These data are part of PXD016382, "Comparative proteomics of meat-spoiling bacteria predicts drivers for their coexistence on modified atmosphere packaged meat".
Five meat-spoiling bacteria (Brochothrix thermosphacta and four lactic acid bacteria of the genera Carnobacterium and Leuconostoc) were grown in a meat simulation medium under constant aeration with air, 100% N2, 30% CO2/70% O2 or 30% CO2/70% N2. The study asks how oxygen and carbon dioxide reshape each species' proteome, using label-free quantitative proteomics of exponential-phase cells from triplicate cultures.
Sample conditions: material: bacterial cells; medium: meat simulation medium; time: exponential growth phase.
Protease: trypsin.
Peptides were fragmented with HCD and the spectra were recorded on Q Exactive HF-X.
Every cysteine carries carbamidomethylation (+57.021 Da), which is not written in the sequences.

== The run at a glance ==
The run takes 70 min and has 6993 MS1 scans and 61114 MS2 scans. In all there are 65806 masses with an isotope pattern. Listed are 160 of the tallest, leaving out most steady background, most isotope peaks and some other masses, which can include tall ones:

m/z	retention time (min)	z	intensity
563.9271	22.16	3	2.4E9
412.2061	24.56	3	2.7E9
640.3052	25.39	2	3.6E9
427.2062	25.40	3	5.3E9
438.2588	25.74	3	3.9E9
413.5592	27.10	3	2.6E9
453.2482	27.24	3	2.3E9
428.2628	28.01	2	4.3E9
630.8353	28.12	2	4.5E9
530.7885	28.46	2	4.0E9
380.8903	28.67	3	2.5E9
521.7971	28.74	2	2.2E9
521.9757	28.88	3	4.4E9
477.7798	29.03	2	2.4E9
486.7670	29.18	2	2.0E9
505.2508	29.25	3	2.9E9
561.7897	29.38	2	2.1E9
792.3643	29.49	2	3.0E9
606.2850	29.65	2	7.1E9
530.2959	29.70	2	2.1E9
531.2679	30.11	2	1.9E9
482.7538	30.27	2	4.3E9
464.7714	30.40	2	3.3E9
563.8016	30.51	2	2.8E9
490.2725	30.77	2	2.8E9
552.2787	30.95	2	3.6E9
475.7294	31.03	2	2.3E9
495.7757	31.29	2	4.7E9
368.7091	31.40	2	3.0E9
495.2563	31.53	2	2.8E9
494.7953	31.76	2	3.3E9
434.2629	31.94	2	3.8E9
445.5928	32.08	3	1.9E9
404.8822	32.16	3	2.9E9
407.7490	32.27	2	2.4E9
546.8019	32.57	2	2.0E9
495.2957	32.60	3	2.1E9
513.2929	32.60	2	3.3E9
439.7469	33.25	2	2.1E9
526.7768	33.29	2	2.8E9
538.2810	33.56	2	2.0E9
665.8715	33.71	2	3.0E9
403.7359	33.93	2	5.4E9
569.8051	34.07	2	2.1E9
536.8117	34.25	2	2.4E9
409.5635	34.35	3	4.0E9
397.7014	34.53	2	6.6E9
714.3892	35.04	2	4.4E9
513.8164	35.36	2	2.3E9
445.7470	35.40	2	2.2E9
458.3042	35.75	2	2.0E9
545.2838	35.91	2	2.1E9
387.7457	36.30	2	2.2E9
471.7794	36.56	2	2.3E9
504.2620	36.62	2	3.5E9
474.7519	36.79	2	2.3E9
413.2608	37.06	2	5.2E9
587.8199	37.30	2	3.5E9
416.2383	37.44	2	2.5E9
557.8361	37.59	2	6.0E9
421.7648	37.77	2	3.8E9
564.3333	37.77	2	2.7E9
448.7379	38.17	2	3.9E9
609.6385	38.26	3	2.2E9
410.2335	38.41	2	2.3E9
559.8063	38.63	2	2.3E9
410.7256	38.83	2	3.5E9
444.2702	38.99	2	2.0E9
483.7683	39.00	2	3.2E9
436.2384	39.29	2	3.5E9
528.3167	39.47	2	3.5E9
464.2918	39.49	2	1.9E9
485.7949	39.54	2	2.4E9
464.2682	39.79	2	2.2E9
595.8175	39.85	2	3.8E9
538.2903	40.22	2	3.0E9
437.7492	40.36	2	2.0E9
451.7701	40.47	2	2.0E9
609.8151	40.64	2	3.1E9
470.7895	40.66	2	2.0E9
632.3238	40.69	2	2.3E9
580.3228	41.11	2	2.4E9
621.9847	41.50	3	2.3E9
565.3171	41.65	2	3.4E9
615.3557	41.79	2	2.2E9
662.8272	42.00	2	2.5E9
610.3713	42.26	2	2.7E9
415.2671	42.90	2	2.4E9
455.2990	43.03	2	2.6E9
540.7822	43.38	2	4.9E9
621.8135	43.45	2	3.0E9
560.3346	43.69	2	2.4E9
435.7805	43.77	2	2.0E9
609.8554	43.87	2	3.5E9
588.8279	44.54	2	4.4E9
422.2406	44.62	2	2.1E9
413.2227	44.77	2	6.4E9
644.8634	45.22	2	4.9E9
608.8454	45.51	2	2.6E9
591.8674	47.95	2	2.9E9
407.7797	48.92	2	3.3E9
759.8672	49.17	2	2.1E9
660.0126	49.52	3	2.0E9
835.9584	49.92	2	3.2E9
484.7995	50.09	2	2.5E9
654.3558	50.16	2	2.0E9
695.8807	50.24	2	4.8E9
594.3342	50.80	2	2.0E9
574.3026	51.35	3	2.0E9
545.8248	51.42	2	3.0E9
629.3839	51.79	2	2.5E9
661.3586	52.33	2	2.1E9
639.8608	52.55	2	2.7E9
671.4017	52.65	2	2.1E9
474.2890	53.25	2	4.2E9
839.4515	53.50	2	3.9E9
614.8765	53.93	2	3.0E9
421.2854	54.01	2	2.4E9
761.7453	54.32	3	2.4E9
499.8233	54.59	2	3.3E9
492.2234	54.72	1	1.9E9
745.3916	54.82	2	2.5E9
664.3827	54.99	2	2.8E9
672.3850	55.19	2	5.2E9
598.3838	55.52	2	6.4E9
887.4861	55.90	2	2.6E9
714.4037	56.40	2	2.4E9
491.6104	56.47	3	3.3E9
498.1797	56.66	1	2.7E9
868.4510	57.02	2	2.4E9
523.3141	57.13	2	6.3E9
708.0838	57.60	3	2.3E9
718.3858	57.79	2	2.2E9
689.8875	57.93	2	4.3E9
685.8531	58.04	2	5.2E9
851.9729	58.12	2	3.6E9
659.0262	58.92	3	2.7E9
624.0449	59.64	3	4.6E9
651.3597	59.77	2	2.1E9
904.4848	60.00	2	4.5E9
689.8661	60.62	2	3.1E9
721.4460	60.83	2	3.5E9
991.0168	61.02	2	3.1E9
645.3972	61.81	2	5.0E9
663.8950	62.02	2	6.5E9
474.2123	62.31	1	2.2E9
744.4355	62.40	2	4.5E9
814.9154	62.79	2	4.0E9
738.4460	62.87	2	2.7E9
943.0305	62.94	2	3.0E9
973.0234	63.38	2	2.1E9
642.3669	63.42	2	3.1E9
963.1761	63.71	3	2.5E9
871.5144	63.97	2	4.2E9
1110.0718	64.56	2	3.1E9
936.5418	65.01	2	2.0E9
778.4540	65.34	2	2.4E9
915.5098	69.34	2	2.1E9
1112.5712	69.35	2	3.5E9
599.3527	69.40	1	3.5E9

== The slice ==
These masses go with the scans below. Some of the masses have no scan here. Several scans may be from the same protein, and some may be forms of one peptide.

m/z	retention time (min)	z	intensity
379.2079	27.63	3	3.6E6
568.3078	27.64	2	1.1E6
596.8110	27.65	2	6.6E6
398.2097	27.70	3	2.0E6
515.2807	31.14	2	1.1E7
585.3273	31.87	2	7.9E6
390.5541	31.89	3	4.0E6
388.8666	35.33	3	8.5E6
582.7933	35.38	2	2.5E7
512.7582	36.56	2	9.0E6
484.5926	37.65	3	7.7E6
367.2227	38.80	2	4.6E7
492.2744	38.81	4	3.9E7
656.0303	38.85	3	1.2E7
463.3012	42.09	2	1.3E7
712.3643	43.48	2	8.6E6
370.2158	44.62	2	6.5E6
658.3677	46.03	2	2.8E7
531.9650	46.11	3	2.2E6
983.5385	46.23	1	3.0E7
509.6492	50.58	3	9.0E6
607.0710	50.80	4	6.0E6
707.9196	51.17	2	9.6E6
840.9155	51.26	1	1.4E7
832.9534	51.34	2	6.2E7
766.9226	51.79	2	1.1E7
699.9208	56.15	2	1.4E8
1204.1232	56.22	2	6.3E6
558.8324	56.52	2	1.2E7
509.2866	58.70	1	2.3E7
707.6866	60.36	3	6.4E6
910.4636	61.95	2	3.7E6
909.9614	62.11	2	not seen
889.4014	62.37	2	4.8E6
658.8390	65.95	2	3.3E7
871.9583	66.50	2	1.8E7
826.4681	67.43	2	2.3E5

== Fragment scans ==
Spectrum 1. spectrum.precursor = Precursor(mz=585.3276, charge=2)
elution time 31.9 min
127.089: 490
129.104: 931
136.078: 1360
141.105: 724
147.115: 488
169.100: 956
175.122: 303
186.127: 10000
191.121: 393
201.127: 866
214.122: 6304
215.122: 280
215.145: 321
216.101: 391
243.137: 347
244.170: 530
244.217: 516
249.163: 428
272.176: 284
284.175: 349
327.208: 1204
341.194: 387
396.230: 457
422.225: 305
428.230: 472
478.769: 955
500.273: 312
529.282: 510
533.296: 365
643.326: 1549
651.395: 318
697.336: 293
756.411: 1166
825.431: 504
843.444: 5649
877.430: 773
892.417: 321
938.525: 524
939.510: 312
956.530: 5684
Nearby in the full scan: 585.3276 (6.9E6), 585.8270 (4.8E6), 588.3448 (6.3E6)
Proposed sequence: NVISINTSGHK (0.99)
Protein: Glutamate decarboxylase (CKN69_11410, A0A2R8A1L6)
Peak assignments:
- a2, 186.127
- b2, 214.122
- y9, 956.530
- y8, 843.444
- y6, 643.326
- b3, 327.208
- y7, 756.411
- y9++, 478.769
- y1-H2O, 129.104
- IS internal, 201.127
- y9-H2O, 938.525
- y5, 529.282
- y8-H2O, 825.431
- y1, 147.115
- y4, 428.230
- b4-H2O, 396.230
- NT internal, 216.101
- y2, 284.175
- y9-NH3, 939.510
- y8++, 422.225

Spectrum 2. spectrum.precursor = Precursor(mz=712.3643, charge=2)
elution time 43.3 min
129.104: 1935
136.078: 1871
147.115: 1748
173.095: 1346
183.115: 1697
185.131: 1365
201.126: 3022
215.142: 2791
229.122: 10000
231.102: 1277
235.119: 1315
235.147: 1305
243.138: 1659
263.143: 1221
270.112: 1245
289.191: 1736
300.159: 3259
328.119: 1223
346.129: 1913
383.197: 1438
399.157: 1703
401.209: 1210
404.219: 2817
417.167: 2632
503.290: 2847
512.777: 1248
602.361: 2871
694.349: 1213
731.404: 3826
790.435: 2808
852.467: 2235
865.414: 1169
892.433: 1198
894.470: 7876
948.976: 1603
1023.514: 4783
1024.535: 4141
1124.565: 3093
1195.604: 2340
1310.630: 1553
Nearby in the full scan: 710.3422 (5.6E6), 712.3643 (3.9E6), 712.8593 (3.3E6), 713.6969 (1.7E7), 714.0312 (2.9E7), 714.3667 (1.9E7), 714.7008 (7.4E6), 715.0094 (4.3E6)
Proposed sequence: LDATEYEVVDAAK (0.99)
Protein: ABC transporter ATP-binding protein (CKN69_11295, A0A2R8A0X0)
Peak assignments:
- b2, 229.122
- y8, 894.470
- y9, 1023.514
- y7, 731.404
- b3, 300.159
- y10, 1124.565
- a2, 201.126
- y6, 602.361
- y5, 503.290
- y4, 404.219
- DATE internal, 417.167
- y11, 1195.604
- y1-H2O, 129.104
- imm(Y), 136.078
- y1, 147.115
- y3, 289.191
- y12, 1310.630
- b4-H2O, 383.197
- AT internal, 173.095
- TE internal, 231.102
- b4, 401.209

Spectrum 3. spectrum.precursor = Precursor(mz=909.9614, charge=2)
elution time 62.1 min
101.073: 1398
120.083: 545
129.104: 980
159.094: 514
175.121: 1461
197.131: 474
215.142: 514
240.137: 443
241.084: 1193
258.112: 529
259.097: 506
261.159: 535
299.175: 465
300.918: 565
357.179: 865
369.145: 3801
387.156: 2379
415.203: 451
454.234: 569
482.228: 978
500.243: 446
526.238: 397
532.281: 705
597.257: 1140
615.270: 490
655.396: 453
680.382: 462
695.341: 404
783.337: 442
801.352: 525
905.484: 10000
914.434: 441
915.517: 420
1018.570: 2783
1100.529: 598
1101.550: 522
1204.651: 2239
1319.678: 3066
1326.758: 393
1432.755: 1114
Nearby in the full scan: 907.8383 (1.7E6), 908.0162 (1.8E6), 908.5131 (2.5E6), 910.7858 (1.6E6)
Proposed sequence: EEQIDWLPLYEIDR (0.99)
Protein: SAM-dependent methyltransferase (MX635_01770, A0AAW8R7S3)
Peak assignments:
- y7, 905.484
- b3-H2O, 369.145
- y10, 1319.678
- y8, 1018.570
- b3, 387.156
- y9, 1204.651
- y1, 175.121
- imm(Q), 101.073
- b2-H2O, 241.084
- b5-H2O, 597.257
- y11, 1432.755
- b4-H2O, 482.228
- QID internal, 357.179
- y4, 532.281
- EQ internal, 258.112
- b6, 801.352
- imm(W), 159.094
- b2, 259.097
- b5, 615.270
- IDW internal, 415.203
- b4, 500.243
- b6-H2O, 783.337
- b7, 914.434
- y5, 695.341

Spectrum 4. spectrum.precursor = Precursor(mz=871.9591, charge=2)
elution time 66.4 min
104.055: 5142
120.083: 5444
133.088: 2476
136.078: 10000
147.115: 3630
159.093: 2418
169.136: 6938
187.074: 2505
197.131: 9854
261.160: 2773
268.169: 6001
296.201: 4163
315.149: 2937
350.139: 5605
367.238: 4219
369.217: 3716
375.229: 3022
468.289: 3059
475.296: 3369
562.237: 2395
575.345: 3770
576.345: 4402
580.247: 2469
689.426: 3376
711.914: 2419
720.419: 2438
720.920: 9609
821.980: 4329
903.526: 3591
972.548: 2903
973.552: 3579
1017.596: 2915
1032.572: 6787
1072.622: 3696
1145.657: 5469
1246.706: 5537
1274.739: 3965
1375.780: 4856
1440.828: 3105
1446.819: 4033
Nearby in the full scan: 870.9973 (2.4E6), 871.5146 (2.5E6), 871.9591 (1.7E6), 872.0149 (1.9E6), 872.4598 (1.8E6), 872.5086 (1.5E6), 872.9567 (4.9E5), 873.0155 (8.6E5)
Proposed sequence: EGYFTLEDVLTTLNK (0.99)
Protein: SAM-dependent methyltransferase (MX635_01770, A0AAW8R7S3)
Peak assignments:
- imm(Y), 136.078
- y9, 1032.572
- b3, 350.139
- y11, 1246.706
- y10, 1145.657
- imm(F), 120.083
- y5, 576.345
- y1, 147.115
- y8, 903.526
- y6, 689.426
- y4, 475.296
- y2, 261.160
- b2, 187.074
- b5-H2O, 580.247
Probably co-isolated: VPVATGSLTELVTVLDK/2 at m/z 871.51, with b2 197.131, b3 296.201, b4 367.238, y3 375.229, b5 468.289, y5 575.345, y9 1017.596, y12 1274.739, y13 1375.780, y14 1446.819

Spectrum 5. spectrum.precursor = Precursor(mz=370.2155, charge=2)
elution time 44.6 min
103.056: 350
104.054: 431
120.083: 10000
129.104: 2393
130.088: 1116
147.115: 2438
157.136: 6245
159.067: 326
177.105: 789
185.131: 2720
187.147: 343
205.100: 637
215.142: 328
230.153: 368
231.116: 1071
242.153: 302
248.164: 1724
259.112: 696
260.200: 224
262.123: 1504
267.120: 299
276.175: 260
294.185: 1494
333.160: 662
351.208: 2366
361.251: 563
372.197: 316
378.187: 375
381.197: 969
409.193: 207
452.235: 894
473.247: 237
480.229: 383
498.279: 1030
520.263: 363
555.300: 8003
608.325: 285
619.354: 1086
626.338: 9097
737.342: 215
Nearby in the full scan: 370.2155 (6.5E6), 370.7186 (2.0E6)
Proposed sequence: LAGFGFK (0.99)
Protein: ABC transporter ATP-binding protein (CKN69_11295, A0A2R8A0X0)
Peak assignments:
- imm(F), 120.083
- y6, 626.338
- y5, 555.300
- a2, 157.136
- b2, 185.131
- y1, 147.115
- y1-H2O, 129.104
- y3, 351.208
- GFG internal, 262.123
- y2, 294.185
- y1-NH3, 130.088
- y4, 498.279
- GF-CO internal, 177.105
- AGFG internal, 333.160
- GF internal, 205.100
- b3, 242.153
- y2-H2O, 276.175
- GFGF internal, 409.193

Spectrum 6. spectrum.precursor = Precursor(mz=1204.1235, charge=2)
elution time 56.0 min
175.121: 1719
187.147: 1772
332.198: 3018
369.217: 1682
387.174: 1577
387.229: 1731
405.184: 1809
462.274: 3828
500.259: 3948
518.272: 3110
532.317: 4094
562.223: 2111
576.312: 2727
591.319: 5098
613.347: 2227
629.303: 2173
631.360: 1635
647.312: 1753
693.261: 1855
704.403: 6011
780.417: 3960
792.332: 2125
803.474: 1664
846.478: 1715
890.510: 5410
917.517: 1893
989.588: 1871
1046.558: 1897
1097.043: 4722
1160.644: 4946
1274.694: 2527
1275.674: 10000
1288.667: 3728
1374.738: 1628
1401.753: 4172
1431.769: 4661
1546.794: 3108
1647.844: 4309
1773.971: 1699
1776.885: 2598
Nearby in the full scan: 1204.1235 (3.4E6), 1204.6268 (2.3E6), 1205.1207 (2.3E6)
Proposed sequence: TLPDGYEMVLNQEASNISLGQK (0.90)
Protein: ABC transporter ATP-binding protein (CKN69_11295, A0A2R8A0X0)
Peak assignments:
- y20++, 1097.043
- y13, 1401.753
- y5, 532.317
- y12, 1288.667
- y3, 332.198
- b6-H2O, 629.303
- PDGYE internal, 562.223
- y10, 1046.558
- y9, 917.517
- PDGYEM internal, 693.261
- a2, 187.147
- b6, 647.312
- y8, 846.478
Probably co-isolated: LTATMLETDGVNGNVSVIESTVR/2 at m/z 1203.61, with y1 175.121, b4 387.229, y4 462.274, b5 518.272, y5 591.319, b6 631.360, y6 704.403, y7 803.474, y8 890.510, y11 1160.644, y12 1274.694

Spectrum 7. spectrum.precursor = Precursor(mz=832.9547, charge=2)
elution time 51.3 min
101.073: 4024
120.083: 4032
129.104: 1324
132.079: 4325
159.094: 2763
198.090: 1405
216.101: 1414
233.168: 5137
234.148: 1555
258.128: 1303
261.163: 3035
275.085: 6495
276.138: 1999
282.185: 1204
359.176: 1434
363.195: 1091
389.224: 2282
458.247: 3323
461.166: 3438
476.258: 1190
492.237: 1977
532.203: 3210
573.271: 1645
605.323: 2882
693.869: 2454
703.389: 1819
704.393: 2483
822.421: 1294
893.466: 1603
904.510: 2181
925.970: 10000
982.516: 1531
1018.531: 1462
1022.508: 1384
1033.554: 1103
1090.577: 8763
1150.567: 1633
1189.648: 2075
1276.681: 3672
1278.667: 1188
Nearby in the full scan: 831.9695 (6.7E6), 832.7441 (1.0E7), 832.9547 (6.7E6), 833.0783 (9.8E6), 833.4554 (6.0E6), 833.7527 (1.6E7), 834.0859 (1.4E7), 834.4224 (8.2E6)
Proposed sequence: LFQSVGETVVLEESK (0.99)
Protein: Pyrroline-5-carboxylate reductase (proC, A0A7Z8G4W7)
Peak assignments:
- y10, 1090.577
- a2, 233.168
- imm(F), 120.083
- imm(Q), 101.073
- y12, 1276.681
- b4-H2O, 458.247
- b2, 261.163
- y5, 605.323
- y6, 704.393
- y13-H2O++, 693.869
- b3, 389.224
- y8, 904.510
- y11, 1189.648
- FQ internal, 276.138
- y4, 492.237
- y2, 234.148
- QS internal, 216.101
- QS-H2O internal, 198.090
- y1-H2O, 129.104
- b4, 476.258
- y9, 1033.554
- y3, 363.195
Probably co-isolated: NCWALPGGFVDKQEATTATCLR/3 at m/z 832.41, with b2 275.085, b3 461.166, b4 532.203, y7 822.421, y8 893.466, y9 1022.508, y10 1150.567, y11 1278.667

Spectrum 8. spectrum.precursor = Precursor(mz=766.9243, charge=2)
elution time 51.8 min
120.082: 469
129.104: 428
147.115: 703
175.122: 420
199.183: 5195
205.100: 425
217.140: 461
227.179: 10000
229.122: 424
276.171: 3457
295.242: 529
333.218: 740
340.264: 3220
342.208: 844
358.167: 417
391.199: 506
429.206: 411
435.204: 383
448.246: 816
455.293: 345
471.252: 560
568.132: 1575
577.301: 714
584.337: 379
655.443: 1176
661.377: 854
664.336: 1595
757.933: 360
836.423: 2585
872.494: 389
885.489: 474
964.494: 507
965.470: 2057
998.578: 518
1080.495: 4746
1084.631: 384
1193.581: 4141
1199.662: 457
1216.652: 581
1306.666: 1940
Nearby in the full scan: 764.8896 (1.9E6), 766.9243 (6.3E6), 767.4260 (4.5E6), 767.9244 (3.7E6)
Proposed sequence: ILILDEATSSVDTR (0.99)
Protein: ABC transporter ATP-binding protein (CKN69_11295, A0A2R8A0X0)
Peak assignments:
- b2, 227.179
- a2, 199.183
- y10, 1080.495
- y11, 1193.581
- y2, 276.171
- b3, 340.264
- y8, 836.423
- y9, 965.470
- y12, 1306.666
- y6, 664.336
- ILD internal, 342.208
- y5, 577.301
- ILDE internal, 471.252
- y3, 391.199
- LD internal, 229.122
- y1, 175.122
- LDE internal, 358.167
- LDEA internal, 429.206
- LILD internal, 455.293

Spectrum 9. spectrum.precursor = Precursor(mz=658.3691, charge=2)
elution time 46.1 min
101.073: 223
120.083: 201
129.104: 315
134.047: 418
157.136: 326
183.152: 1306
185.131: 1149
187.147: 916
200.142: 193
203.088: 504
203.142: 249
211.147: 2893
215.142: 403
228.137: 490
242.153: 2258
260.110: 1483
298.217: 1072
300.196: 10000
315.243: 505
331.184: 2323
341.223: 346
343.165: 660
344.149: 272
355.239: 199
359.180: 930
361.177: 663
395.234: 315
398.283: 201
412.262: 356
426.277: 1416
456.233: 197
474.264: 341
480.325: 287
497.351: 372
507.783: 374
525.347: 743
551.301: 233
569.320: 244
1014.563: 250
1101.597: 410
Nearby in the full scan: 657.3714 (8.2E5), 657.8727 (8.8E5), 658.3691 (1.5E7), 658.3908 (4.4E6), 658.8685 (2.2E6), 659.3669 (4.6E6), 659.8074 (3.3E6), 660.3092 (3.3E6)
Proposed sequence: TISPEEVIVSGGK (0.60)
Protein: Pyrroline-5-carboxylate reductase (proC, A0A7Z8G4W7), if the peptide is right
Peak assignments:
- a2, 187.147
- y11, 1101.597
- b2, 215.142
- y10++, 507.783
- y1-H2O, 129.104
- y10, 1014.563
- y11++, 551.301

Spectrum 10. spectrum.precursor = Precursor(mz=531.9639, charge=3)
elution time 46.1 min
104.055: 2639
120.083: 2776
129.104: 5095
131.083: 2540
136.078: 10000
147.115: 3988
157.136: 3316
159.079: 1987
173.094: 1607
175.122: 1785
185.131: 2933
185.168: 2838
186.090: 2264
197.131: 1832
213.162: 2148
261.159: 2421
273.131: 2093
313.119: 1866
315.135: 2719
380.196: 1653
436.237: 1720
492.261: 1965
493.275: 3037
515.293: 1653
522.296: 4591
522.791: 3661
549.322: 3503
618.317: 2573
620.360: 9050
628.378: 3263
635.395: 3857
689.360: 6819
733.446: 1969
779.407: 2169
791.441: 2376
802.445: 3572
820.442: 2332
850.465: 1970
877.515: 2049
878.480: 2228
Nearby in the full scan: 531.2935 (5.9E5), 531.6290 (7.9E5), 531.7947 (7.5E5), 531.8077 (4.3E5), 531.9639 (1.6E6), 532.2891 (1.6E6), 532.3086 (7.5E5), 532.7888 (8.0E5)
Proposed sequence: TKDVALYLANEVEK picked at isotope +1 (0.99)
Protein: Glutamate decarboxylase (CKN69_11410, A0A2R8A1L6)
Peak assignments:
- imm(Y), 136.078
- y6, 689.360
- y1-H2O, 129.104
- y1, 147.115
- y7, 802.445
- b6, 628.378
- ANE internal, 315.135
- y5, 618.317
- b7, 791.441
- b5, 515.293
- b3++, 173.094

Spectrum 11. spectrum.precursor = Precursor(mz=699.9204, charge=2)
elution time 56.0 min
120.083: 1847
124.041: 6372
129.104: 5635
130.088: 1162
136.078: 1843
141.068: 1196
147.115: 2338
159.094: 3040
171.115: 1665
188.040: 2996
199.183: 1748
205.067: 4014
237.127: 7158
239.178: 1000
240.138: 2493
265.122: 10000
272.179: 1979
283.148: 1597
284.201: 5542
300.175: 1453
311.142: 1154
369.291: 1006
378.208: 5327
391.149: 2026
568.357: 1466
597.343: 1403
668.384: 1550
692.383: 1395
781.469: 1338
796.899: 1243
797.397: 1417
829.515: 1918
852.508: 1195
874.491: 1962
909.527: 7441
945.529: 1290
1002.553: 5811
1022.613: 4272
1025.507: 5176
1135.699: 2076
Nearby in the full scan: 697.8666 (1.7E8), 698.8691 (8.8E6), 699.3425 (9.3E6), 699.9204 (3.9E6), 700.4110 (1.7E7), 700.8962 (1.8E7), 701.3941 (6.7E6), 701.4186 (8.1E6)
Proposed sequence: IGLIGAGQMGGALLK (0.90)
Protein: Pyrroline-5-carboxylate reductase (proC, A0A7Z8G4W7)
Peak assignments:
- y11, 1002.553
- y1-H2O, 129.104
- b3, 284.201
- y1, 147.115
- y9, 874.491
- b2, 171.115
- y10, 945.529
- y1-NH3, 130.088

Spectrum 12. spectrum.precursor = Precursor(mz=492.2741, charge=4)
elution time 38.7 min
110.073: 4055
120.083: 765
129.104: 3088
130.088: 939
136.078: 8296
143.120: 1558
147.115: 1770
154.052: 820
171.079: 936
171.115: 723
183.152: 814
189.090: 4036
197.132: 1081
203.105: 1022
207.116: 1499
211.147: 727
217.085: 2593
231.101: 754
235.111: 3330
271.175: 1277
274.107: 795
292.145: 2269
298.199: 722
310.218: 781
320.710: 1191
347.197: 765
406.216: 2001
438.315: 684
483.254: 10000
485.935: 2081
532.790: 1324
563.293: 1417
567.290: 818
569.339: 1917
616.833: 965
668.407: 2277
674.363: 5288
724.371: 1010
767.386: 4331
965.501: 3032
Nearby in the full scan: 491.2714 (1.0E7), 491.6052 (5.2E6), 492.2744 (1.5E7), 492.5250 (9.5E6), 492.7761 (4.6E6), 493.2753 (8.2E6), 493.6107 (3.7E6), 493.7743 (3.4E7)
Proposed sequence: TEKPIVYAVPGHPMVAEK (0.99)
Protein: SAM-dependent methyltransferase (MX635_01770, A0AAW8R7S3)
Peak assignments:
- y9++, 483.254
- imm(Y), 136.078
- y6, 674.363
- imm(H), 110.073
- YA internal, 235.111
- y1-H2O, 129.104
- y9, 965.501
- b6, 668.407
- PGH internal, 292.145
- y7++, 406.216
- b5, 569.339
- y1, 147.115
- AV-CO internal, 143.120
- YA-CO internal, 207.116
- y10++, 532.790
- VP internal, 197.132
- a2, 203.105
- y1-NH3, 130.088
- PI-CO internal, 183.152
- PIV internal, 310.218
- y3, 347.197
- b2, 231.101
- PI internal, 211.147
- AV internal, 171.115
- KPIV internal, 438.315

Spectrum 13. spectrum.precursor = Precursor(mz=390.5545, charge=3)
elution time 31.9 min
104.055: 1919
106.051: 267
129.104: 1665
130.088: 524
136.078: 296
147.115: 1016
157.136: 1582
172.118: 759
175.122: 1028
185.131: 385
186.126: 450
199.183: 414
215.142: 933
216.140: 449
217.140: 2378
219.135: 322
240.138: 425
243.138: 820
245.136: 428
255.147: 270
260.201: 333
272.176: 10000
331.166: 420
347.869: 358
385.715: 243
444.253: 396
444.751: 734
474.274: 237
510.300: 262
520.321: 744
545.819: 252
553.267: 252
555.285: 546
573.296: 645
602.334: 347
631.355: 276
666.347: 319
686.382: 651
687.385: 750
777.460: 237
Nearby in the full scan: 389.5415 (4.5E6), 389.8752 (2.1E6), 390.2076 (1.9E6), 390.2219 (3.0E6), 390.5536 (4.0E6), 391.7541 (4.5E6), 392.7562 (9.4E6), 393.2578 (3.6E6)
Proposed sequence: NVISINTSGHK (0.60)
Protein: Glutamate decarboxylase (CKN69_11410, A0A2R8A1L6), if the peptide is right
Peak assignments:
- y1, 147.115
- y1-NH3, 130.088
- a2, 186.126
- b5-NH3, 510.300

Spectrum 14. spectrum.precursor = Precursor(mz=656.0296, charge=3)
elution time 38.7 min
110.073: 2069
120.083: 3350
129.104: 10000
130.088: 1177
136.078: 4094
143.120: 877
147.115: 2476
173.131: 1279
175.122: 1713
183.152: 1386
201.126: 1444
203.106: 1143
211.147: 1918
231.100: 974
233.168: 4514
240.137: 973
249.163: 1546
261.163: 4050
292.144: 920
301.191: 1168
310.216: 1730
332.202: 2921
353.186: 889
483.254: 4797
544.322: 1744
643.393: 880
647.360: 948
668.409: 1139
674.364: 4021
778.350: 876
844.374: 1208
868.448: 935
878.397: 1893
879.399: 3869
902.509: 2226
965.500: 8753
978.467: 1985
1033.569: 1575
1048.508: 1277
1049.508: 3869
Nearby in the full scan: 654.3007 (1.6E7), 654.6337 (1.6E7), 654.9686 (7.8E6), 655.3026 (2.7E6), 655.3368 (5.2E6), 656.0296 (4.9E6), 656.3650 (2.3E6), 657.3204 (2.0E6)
Same neutral mass as scan 12, in a different charge state and at about the same time. Recurring here: that scan's b2, b6, y1, y6, y9 and y9++.
Proposed sequence: TEKPIVYAVPGHPMVAEK (0.90)
Protein: SAM-dependent methyltransferase (MX635_01770, A0AAW8R7S3)
Peak assignments:
- y1-H2O, 129.104
- y9, 965.500
- y9++, 483.254
- imm(Y), 136.078
- y6, 674.364
- y1, 147.115
- b8, 902.509
- imm(H), 110.073
- PIVYA internal, 544.322
- PIV internal, 310.216
- y1-NH3, 130.088
- a2, 203.106
- b6, 668.409
- b2, 231.100
- y8, 868.448
- PGH internal, 292.144
- PIVYAV internal, 643.393

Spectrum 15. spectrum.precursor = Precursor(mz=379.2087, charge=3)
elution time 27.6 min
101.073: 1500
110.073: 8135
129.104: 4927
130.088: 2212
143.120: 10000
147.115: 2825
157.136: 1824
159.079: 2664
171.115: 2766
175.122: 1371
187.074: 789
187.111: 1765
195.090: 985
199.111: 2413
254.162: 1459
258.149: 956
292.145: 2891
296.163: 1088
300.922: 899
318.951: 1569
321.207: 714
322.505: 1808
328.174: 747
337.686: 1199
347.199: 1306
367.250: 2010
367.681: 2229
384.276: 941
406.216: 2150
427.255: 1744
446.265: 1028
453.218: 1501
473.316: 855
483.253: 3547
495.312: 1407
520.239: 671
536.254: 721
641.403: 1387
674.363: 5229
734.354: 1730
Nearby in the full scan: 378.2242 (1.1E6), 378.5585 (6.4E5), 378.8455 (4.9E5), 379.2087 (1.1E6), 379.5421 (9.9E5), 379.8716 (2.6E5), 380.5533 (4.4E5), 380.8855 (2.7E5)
Compared with scan 14, the neutral mass is about 830.46 Da lighter. The peaks in common include scan 14's y1, y6 and y9++.
Proposed sequence: AVPGHPMVAEK (0.99)
Protein: SAM-dependent methyltransferase (MX635_01770, A0AAW8R7S3)
Peak assignments:
- a2, 143.120
- imm(H), 110.073
- y6, 674.363
- y1-H2O, 129.104
- y9++, 483.253
- PGH internal, 292.145
- y1, 147.115
- b2, 171.115
- y1-NH3, 130.088
- y7++, 406.216
- y9+++, 322.505
- y3, 347.199
- y6++, 337.686
- y4, 446.265
- GH internal, 195.090
- y2-H2O, 258.149
- PMV internal, 328.174
- PGHPM internal, 520.239

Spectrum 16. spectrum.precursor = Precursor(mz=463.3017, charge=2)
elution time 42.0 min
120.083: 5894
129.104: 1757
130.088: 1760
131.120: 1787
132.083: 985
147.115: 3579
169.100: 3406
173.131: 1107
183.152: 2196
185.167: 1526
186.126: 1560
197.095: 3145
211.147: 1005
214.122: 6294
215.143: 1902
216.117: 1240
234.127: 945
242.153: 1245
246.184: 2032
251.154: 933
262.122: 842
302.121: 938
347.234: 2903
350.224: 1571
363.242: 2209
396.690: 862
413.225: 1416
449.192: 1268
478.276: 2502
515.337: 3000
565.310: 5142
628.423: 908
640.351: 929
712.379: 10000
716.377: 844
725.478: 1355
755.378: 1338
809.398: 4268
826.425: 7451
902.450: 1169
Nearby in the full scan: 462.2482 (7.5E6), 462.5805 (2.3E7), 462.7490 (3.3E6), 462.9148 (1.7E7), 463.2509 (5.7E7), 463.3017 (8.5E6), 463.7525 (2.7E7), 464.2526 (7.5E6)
Proposed sequence: LSPIVIQR (0.55)
Protein: Glutamate decarboxylase (CKN69_11410, A0A2R8A1L6), if the peptide is right
Peak assignments:
- y4, 515.337
- y6++, 363.242
- y6, 725.478
- a2, 173.131
- y5, 628.423

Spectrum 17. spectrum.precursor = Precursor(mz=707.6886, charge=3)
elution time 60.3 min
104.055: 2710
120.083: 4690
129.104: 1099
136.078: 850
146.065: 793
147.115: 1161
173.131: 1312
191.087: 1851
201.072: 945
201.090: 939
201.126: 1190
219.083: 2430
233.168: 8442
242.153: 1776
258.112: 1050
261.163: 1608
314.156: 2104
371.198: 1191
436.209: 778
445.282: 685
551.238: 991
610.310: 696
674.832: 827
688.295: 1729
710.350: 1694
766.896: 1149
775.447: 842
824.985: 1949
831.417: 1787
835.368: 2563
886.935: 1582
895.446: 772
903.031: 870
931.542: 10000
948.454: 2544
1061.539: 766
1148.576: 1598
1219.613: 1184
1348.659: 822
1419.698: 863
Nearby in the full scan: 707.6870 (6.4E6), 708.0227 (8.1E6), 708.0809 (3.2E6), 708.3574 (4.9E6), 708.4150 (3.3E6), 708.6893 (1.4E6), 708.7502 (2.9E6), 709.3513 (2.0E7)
Proposed sequence: MSLQELAEASILFHDSSDK (0.99)
Protein: Glutamate decarboxylase (CKN69_11410, A0A2R8A1L6)
Peak assignments:
- LF-CO internal, 233.168
- imm(F), 120.083
- imm(M), 104.055
- y7, 835.368
- y8, 948.454
- b2, 219.083
- b3-H2O, 314.156
- a2, 191.087
- y15++, 831.417
- LQ internal, 242.153
- y6, 688.295
- y13++, 710.350
- LF internal, 261.163
- y10, 1148.576
- b16++, 886.935
- SL-CO internal, 173.131
- LQE internal, 371.198
- SL internal, 201.126
- y11, 1219.613
- y1, 147.115
- y14++, 766.896
- y1-H2O, 129.104
- QE internal, 258.112
- y5, 551.238
- b2-H2O, 201.072
- AE internal, 201.090
- y13, 1419.698
- y12++, 674.832
- y12, 1348.659
- y4, 436.209
- y16++, 895.446
- y9, 1061.539
- y11++, 610.310

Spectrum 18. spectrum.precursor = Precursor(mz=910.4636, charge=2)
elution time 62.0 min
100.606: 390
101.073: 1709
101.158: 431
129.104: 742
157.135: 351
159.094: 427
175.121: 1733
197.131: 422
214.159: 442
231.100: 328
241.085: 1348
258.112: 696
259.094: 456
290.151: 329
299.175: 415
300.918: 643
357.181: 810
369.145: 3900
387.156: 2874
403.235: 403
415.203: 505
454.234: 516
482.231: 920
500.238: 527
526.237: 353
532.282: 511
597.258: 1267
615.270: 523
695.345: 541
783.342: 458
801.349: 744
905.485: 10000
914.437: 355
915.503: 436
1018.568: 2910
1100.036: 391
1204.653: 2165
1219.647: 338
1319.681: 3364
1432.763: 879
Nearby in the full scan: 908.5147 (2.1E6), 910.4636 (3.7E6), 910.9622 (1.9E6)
Proposed sequence: EEQIDWLPLYEIDR picked at isotope +1 (0.99)
Protein: SAM-dependent methyltransferase (MX635_01770, A0AAW8R7S3)
Peak assignments:
- y7, 905.485
- b3-H2O, 369.145
- y10, 1319.681
- y8, 1018.568
- b3, 387.156
- y9, 1204.653
- y1, 175.121
- imm(Q), 101.073
- b2-H2O, 241.085
- b5-H2O, 597.258
- b4-H2O, 482.231
- y11, 1432.763
- QID internal, 357.181
- b6, 801.349
- EQ internal, 258.112
- y5, 695.345
- b4, 500.238
- b5, 615.270
- y4, 532.282
- IDW internal, 415.203
- b6-H2O, 783.342
- b2, 259.094
- imm(W), 159.094
- y3, 403.235
- b7, 914.437
- y2, 290.151
- a2, 231.100

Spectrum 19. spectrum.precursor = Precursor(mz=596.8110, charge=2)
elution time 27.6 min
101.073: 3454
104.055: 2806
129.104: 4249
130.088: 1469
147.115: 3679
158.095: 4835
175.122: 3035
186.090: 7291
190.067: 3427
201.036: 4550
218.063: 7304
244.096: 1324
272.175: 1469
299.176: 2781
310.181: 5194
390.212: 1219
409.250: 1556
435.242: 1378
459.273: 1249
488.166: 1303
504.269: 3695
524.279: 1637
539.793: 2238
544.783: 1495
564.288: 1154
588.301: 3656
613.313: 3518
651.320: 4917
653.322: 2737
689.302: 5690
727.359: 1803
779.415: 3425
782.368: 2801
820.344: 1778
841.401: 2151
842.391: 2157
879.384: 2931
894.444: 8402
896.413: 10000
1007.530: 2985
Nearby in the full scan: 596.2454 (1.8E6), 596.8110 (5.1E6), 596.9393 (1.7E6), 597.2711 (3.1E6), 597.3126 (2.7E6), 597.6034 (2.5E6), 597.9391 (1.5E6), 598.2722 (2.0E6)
Proposed sequence: NAIDKSEYPR (0.99)
Protein: Glutamate decarboxylase (CKN69_11410, A0A2R8A1L6)
Peak assignments:
- y7, 894.444
- b2, 186.090
- y5, 651.320
- a2, 158.095
- y8++, 504.269
- p-NH3++, 588.301
- y6, 779.415
- y1, 175.122
- y8, 1007.530
- b3, 299.176
- y9++, 539.793
- y2, 272.175
- y3, 435.242
- y6++, 390.212
- y4, 564.288

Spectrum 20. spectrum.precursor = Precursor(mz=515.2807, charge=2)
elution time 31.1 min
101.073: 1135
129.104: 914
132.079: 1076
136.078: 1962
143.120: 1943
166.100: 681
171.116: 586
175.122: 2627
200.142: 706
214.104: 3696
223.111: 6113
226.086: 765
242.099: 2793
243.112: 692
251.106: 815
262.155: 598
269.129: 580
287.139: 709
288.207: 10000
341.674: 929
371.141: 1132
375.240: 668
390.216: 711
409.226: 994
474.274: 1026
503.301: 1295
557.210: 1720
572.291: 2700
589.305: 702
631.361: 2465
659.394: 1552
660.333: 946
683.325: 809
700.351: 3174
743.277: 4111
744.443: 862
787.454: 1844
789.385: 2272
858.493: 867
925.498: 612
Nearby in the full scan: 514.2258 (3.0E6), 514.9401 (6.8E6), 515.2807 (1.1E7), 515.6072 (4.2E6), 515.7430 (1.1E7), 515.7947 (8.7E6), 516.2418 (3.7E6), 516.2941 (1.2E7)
Proposed sequence: NQQGNILSR (0.90)
Protein: ABC transporter ATP-binding protein (CKN69_11295, A0A2R8A0X0)
Peak assignments:
- y1, 175.122
- y7, 787.454
- y6, 659.394
- imm(Q), 101.073
- b2-NH3, 226.086
- b2, 243.112
- y3, 375.240
- y2, 262.155

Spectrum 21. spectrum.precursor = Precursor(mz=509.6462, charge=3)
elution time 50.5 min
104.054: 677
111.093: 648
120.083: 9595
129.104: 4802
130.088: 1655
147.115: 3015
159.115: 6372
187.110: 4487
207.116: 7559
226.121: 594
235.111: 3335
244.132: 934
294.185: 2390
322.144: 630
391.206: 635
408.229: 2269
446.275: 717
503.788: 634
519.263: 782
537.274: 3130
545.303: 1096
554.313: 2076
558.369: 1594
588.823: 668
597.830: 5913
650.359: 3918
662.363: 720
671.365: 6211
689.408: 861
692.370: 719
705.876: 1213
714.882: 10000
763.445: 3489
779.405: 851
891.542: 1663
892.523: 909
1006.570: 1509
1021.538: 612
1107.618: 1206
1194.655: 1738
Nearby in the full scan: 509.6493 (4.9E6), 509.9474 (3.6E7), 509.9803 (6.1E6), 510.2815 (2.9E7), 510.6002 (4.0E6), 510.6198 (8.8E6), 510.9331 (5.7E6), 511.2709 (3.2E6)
Proposed sequence: KIGLIGAGQMGGALLK (0.60)
Protein: Pyrroline-5-carboxylate reductase (proC, A0A7Z8G4W7), if the peptide is right
Peak assignments:
- y1, 147.115
- y1-NH3, 130.088
- y6, 558.369
- y7, 689.408
- imm(M), 104.054

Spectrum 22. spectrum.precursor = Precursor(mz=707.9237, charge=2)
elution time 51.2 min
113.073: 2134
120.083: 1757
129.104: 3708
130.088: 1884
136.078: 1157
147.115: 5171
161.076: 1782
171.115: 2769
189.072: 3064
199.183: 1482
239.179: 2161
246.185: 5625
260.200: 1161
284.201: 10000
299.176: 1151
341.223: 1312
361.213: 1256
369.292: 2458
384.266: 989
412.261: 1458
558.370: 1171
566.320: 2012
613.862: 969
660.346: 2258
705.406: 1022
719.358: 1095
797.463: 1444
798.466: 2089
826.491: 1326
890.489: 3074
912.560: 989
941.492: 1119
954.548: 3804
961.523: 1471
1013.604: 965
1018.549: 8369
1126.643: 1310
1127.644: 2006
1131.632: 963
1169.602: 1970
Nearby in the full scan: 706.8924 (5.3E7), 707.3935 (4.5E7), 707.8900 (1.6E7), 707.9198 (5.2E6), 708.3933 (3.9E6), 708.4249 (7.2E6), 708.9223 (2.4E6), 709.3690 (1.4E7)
Compared with scan 11, this peptide measures about 16.01 Da heavier. Recurring here: that scan's b2, b3 and y1. Moved by the same mass: that scan's y9 to 890.489, y10 to 961.523, y11 to 1018.549.
Proposed sequence: IGLIGAGQM[+15.9949]GGALLK (0.90)
Protein: Pyrroline-5-carboxylate reductase (proC, A0A7Z8G4W7)
Peak assignments:
- b3, 284.201
- y11, 1018.549
- y1, 147.115
- y11-CH4SO, 954.548
- y1-H2O, 129.104
- y9, 890.489
- b2, 171.115
- y12++, 566.320
- y1-NH3, 130.088
- y10, 961.523
- y9-CH4SO, 826.491
- GLIG internal, 341.223
- y6, 558.370
- y2, 260.200
- IGAG internal, 299.176
- y7, 705.406
- y12, 1131.632

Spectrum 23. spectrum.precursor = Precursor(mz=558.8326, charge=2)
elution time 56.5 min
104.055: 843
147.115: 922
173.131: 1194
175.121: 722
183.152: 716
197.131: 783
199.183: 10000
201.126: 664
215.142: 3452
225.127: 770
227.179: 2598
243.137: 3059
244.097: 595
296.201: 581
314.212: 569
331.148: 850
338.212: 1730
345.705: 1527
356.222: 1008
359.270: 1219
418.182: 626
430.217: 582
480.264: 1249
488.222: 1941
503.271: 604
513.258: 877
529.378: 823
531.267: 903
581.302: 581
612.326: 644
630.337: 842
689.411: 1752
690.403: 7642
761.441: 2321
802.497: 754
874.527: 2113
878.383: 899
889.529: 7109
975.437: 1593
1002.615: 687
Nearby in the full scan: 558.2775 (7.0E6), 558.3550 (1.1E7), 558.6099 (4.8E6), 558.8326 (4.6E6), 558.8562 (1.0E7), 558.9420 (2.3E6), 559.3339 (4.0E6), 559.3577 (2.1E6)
Proposed sequence: ELLAPIFGTR (0.99)
Protein: Glutamate decarboxylase (CKN69_11410, A0A2R8A1L6)
Peak assignments:
- y6, 690.403
- a2, 215.142
- b2, 243.137
- y7, 761.441
- y8, 874.527
- b3-H2O, 338.212
- y6++, 345.705
- y4, 480.264
- b3, 356.222
- b2-H2O, 225.127
- y1, 175.121
Probably co-isolated: IISLCGIVIK/2 at m/z 558.36, with y1 147.115, b2 227.179, b3 314.212, y3 359.270, y5 529.378, y6 689.411, y7 802.497, y8 889.529, y9 1002.615

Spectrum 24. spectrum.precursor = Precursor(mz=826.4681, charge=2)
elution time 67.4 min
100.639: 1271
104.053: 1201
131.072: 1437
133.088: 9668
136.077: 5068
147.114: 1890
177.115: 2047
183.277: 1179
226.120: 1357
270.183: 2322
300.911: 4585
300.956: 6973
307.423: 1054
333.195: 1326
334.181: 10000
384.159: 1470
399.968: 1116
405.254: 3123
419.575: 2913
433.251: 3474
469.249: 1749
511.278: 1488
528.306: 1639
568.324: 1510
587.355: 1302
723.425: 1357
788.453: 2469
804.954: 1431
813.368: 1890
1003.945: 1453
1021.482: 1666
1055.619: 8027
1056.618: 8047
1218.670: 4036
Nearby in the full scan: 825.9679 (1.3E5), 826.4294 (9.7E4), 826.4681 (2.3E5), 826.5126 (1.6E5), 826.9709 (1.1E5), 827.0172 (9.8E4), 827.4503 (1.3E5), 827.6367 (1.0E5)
Proposed sequence: YGLVYPGIGWIVWK picked at isotope +1 (0.90)
Protein: Glutamate decarboxylase (CKN69_11410, A0A2R8A1L6)
Peak assignments:
- b3, 334.181
- y9 13C, 1056.618
- y9, 1055.619
- imm(Y), 136.077
- y10, 1218.670
- b4, 433.251
- a4, 405.254
- y6, 788.453
- GLV internal, 270.183
- y1, 147.114
- y9++, 528.306
- y2, 333.195

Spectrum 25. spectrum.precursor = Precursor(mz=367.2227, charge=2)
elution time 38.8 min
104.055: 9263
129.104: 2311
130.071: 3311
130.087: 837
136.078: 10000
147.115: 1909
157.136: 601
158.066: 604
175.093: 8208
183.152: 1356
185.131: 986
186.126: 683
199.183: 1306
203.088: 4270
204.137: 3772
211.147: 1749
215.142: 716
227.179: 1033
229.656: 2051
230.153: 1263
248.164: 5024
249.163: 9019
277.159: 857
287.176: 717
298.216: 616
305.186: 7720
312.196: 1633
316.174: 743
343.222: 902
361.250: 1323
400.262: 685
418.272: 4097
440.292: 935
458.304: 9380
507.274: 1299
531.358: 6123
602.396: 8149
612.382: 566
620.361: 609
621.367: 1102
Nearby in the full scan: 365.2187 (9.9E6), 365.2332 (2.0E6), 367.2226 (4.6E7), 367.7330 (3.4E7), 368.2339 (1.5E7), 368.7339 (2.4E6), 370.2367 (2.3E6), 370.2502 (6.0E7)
Proposed sequence: MALLTGK (0.99)
Protein: Pyrroline-5-carboxylate reductase (proC, A0A7Z8G4W7)
Peak assignments:
- imm(M), 104.055
- a2, 175.093
- y6, 602.396
- y3, 305.186
- y5, 531.358
- b2, 203.088
- y4, 418.272
- y2, 204.137
- y1-H2O, 129.104
- y1, 147.115
- LL-CO internal, 199.183
- LL internal, 227.179
- AL internal, 185.131
- y1-NH3, 130.087
- b3, 316.174
- y3-H2O, 287.176
- LT internal, 215.142
- y4-H2O, 400.262
- y2-H2O, 186.126
- ALL internal, 298.216
- AL-CO internal, 157.136

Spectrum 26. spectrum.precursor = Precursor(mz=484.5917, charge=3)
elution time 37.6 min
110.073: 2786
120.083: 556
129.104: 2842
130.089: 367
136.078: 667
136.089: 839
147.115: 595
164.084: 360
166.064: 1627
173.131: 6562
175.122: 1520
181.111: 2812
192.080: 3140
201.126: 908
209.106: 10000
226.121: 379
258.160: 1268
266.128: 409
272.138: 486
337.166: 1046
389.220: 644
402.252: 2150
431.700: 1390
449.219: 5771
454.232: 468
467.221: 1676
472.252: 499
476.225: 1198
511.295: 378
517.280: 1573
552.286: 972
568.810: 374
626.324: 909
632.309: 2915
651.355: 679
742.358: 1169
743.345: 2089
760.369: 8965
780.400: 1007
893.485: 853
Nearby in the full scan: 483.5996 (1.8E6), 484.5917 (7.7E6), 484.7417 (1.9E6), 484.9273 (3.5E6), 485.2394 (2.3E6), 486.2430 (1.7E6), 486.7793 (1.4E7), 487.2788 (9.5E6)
Proposed sequence: SLDDKLEVYNQK (0.99)
Protein: Glutamate decarboxylase (CKN69_11410, A0A2R8A1L6)
Peak assignments:
- a2, 173.131
- y1-H2O, 129.104
- y6, 780.400
- y4, 552.286
- y10++, 626.324
- b2, 201.126
- y7, 893.485
- y5, 651.355
- imm(Y), 136.078
- y3, 389.220
- y1, 147.115
- y8++, 511.295
- y9++, 568.810
- y1-NH3, 130.089

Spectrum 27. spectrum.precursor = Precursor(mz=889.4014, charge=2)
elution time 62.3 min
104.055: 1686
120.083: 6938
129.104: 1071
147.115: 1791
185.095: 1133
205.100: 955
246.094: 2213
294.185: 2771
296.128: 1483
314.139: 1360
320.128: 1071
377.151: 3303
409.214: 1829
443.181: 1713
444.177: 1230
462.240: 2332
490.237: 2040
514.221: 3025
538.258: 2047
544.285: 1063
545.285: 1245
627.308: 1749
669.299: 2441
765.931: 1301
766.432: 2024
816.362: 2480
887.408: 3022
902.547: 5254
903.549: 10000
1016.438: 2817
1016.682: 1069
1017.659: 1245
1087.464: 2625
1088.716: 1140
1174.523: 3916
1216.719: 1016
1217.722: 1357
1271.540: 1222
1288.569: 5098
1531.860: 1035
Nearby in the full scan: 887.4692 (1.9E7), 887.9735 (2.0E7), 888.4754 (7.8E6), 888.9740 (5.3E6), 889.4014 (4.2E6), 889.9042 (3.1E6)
Proposed sequence: GDFGLNSAEAFMEDFK (0.98)
Protein: Glutamate decarboxylase (CKN69_11410, A0A2R8A1L6)
Peak assignments:
- imm(F), 120.083
- y11, 1288.569
- y10, 1174.523
- b4, 377.151
- y7, 887.408
- y2, 294.185
- y5, 669.299
- a5, 462.240
- y4, 538.258
- b5, 490.237
- y3, 409.214
- y1, 147.115
- imm(M), 104.055
- y11-NH3, 1271.540
- y1-H2O, 129.104
- b3, 320.128
- FG internal, 205.100

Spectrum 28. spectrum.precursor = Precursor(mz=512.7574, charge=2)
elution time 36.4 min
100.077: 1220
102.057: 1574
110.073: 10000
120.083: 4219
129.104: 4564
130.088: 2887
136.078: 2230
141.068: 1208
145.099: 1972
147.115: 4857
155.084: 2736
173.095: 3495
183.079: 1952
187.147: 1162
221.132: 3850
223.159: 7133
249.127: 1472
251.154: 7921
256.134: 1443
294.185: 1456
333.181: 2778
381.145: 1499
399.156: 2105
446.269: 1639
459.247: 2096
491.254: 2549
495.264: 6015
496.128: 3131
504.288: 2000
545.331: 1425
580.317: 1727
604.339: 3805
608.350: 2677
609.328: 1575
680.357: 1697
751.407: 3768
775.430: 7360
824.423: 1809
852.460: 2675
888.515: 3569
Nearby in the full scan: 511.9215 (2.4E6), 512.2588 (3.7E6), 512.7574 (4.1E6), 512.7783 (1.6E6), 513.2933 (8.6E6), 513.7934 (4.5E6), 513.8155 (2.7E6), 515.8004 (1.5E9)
Proposed sequence: EADTLSNFK (0.99)
Protein: ABC transporter ATP-binding protein (CKN69_11295, A0A2R8A0X0)
Peak assignments:
- y4, 495.264
- y1, 147.115
- y1-H2O, 129.104
- imm(F), 120.083
- a2, 173.095
- y1-NH3, 130.088
- y5, 608.350
- b4-H2O, 399.156
- b2-H2O, 183.079
- y7, 824.423
- a1, 102.057
- y2, 294.185
Probably co-isolated: HLTEVLGEK/2 at m/z 513.29, with b2 251.154, y3 333.181, y4 446.269, b5 580.317, y7 775.430, y8 888.515

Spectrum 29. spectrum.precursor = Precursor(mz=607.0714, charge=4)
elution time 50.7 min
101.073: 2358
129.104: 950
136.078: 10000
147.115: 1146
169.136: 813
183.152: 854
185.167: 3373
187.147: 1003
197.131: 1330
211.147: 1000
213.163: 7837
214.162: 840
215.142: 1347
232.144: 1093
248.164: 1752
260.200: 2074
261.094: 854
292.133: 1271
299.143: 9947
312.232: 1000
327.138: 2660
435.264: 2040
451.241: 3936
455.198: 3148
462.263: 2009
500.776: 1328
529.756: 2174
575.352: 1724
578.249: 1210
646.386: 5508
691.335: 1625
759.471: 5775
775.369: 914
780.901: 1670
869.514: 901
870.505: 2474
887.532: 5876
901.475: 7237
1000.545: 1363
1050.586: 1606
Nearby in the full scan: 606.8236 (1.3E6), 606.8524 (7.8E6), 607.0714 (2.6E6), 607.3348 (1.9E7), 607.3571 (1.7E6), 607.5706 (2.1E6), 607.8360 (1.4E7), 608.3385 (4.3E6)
Proposed sequence: no confident match

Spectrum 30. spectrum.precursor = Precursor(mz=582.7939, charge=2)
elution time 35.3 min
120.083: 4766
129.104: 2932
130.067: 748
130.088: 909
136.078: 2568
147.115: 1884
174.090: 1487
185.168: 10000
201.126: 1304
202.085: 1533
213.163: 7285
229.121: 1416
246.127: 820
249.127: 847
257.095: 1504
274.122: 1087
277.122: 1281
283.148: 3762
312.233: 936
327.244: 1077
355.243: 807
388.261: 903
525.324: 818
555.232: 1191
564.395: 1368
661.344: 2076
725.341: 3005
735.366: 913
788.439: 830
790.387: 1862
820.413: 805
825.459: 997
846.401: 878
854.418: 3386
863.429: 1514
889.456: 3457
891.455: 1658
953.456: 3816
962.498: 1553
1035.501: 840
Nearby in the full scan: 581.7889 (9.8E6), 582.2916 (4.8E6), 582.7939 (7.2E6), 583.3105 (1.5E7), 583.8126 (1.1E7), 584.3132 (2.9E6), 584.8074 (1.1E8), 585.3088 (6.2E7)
Proposed sequence: FYDVDHGAIK (0.90)
Protein: ABC transporter ATP-binding protein (CKN69_11295, A0A2R8A0X0)
Peak assignments:
- imm(F), 120.083
- a2, 283.148
- imm(Y), 136.078
- y1, 147.115
- y1-NH3, 130.088
- y4, 388.261
- y5, 525.324

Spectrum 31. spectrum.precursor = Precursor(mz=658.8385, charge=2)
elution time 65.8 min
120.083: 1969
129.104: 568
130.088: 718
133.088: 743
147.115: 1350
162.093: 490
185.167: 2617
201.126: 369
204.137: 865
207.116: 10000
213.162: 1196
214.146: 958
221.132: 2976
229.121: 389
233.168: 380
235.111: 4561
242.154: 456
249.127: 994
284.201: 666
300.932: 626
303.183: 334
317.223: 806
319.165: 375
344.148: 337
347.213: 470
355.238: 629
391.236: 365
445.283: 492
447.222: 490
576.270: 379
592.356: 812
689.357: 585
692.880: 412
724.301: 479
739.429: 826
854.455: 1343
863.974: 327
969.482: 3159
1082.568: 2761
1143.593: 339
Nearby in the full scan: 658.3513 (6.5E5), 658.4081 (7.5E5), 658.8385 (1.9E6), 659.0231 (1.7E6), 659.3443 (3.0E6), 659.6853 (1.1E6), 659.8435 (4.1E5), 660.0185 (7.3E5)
Proposed sequence: SFLDDFFQAVK (0.99)
Protein: SAM-dependent methyltransferase (MX635_01770, A0AAW8R7S3)
Peak assignments:
- a2, 207.116
- b2, 235.111
- y8, 969.482
- y9, 1082.568
- imm(F), 120.083
- y1, 147.115
- y7, 854.455
- y6, 739.429
- y5, 592.356
- y3, 317.223
- y1-NH3, 130.088
- y1-H2O, 129.104
- y4, 445.283
- LD internal, 229.121
- LD-CO internal, 201.126
- LDD internal, 344.148

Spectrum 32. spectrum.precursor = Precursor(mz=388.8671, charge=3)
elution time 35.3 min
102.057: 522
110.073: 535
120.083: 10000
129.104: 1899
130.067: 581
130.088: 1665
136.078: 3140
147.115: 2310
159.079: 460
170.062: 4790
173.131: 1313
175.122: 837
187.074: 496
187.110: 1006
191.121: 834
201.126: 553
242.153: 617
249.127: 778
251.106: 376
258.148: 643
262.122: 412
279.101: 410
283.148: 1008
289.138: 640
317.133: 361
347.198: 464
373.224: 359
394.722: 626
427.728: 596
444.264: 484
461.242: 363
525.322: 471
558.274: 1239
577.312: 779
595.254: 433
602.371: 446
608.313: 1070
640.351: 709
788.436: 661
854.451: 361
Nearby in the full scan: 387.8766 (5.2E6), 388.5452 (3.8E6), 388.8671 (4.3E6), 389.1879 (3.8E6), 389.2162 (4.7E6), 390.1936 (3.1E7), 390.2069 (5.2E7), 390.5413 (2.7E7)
Proposed sequence: FYDVDHGAIK (0.90)
Protein: ABC transporter ATP-binding protein (CKN69_11295, A0A2R8A0X0)
Peak assignments:
- imm(F), 120.083
- imm(Y), 136.078
- y1, 147.115
- y1-H2O, 129.104
- y1-NH3, 130.088
- a2, 283.148
- y6, 640.351
- GAI internal, 242.153
- y8++, 427.728
- imm(H), 110.073
- y5, 525.322
- YD internal, 279.101
- YD-CO internal, 251.106
- y8, 854.451

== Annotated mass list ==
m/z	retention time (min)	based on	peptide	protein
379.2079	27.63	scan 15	AVPGHPMVAEK	SAM-dependent methyltransferase (A0AAW8R7S3)
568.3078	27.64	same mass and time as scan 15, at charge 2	AVPGHPMVAEK	SAM-dependent methyltransferase (A0AAW8R7S3)
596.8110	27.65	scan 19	NAIDKSEYPR	Glutamate decarboxylase (A0A2R8A1L6)
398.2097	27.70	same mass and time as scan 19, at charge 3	NAIDKSEYPR	Glutamate decarboxylase (A0A2R8A1L6)
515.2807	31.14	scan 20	NQQGNILSR	ABC transporter ATP-binding protein (A0A2R8A0X0)
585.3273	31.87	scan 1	NVISINTSGHK	Glutamate decarboxylase (A0A2R8A1L6)
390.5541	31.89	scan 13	NVISINTSGHK (uncertain)	Glutamate decarboxylase (A0A2R8A1L6), if the peptide is right
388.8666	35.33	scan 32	FYDVDHGAIK	ABC transporter ATP-binding protein (A0A2R8A0X0)
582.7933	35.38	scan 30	FYDVDHGAIK	ABC transporter ATP-binding protein (A0A2R8A0X0)
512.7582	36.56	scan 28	EADTLSNFK	ABC transporter ATP-binding protein (A0A2R8A0X0)
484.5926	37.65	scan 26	SLDDKLEVYNQK	Glutamate decarboxylase (A0A2R8A1L6)
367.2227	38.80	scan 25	MALLTGK	proC
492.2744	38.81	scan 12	TEKPIVYAVPGHPMVAEK	SAM-dependent methyltransferase (A0AAW8R7S3)
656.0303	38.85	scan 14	TEKPIVYAVPGHPMVAEK	SAM-dependent methyltransferase (A0AAW8R7S3)
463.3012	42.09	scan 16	LSPIVIQR (uncertain)	Glutamate decarboxylase (A0A2R8A1L6), if the peptide is right
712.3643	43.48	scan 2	LDATEYEVVDAAK	ABC transporter ATP-binding protein (A0A2R8A0X0)
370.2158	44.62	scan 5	LAGFGFK	ABC transporter ATP-binding protein (A0A2R8A0X0)
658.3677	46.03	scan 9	TISPEEVIVSGGK (uncertain)	proC, if the peptide is right
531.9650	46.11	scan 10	TKDVALYLANEVEK picked at isotope +1	Glutamate decarboxylase (A0A2R8A1L6)
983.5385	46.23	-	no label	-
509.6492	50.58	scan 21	KIGLIGAGQMGGALLK (uncertain)	proC, if the peptide is right
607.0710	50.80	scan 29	no label	-
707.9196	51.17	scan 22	IGLIGAGQM[+15.9949]GGALLK	proC
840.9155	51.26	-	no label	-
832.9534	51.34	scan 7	LFQSVGETVVLEESK	proC
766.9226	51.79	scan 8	ILILDEATSSVDTR	ABC transporter ATP-binding protein (A0A2R8A0X0)
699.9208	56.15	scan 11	IGLIGAGQMGGALLK	proC
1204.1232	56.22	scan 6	TLPDGYEMVLNQEASNISLGQK	ABC transporter ATP-binding protein (A0A2R8A0X0)
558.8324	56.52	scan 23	ELLAPIFGTR	Glutamate decarboxylase (A0A2R8A1L6)
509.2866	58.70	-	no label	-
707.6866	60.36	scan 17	MSLQELAEASILFHDSSDK	Glutamate decarboxylase (A0A2R8A1L6)
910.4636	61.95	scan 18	EEQIDWLPLYEIDR picked at isotope +1	SAM-dependent methyltransferase (A0AAW8R7S3)
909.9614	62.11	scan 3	EEQIDWLPLYEIDR	SAM-dependent methyltransferase (A0AAW8R7S3)
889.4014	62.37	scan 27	GDFGLNSAEAFMEDFK	Glutamate decarboxylase (A0A2R8A1L6)
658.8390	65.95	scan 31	SFLDDFFQAVK	SAM-dependent methyltransferase (A0AAW8R7S3)
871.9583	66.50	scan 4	EGYFTLEDVLTTLNK	SAM-dependent methyltransferase (A0AAW8R7S3)
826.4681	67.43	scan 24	YGLVYPGIGWIVWK picked at isotope +1	Glutamate decarboxylase (A0A2R8A1L6)

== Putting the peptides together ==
- Scans 1, 10, 17, 19, 23, 24, 26 and 27: 8 peptides of Glutamate decarboxylase (CKN69_11410, A0A2R8A1L6). These scans cover residues 13-22, 84-93, 224-235, 268-292, 348-361 and 425-459 of its 466 residues. Scans 13 and 16 may belong here too.
- Scans 2, 5, 6, 8, 20, 28, 30 and 32: 7 peptides of ABC transporter ATP-binding protein (CKN69_11295, A0A2R8A0X0). These scans cover residues 126-134, 230-238, 244-250, 400-409, 450-462, 472-493 and 508-521 of its 592 residues.
- Scans 3, 4, 12, 14, 15, 18 and 31: 5 peptides of SAM-dependent methyltransferase (MX635_01770, A0AAW8R7S3). These scans cover residues 82-99, 120-130, 194-207 and 302-316 of its 353 residues.
- Scans 7, 11, 22 and 25: 3 peptides of Pyrroline-5-carboxylate reductase (proC, A0A7Z8G4W7). These scans cover residues 4-18, 148-162 and 212-218 of its 262 residues. Scans 9 and 21 may belong here too.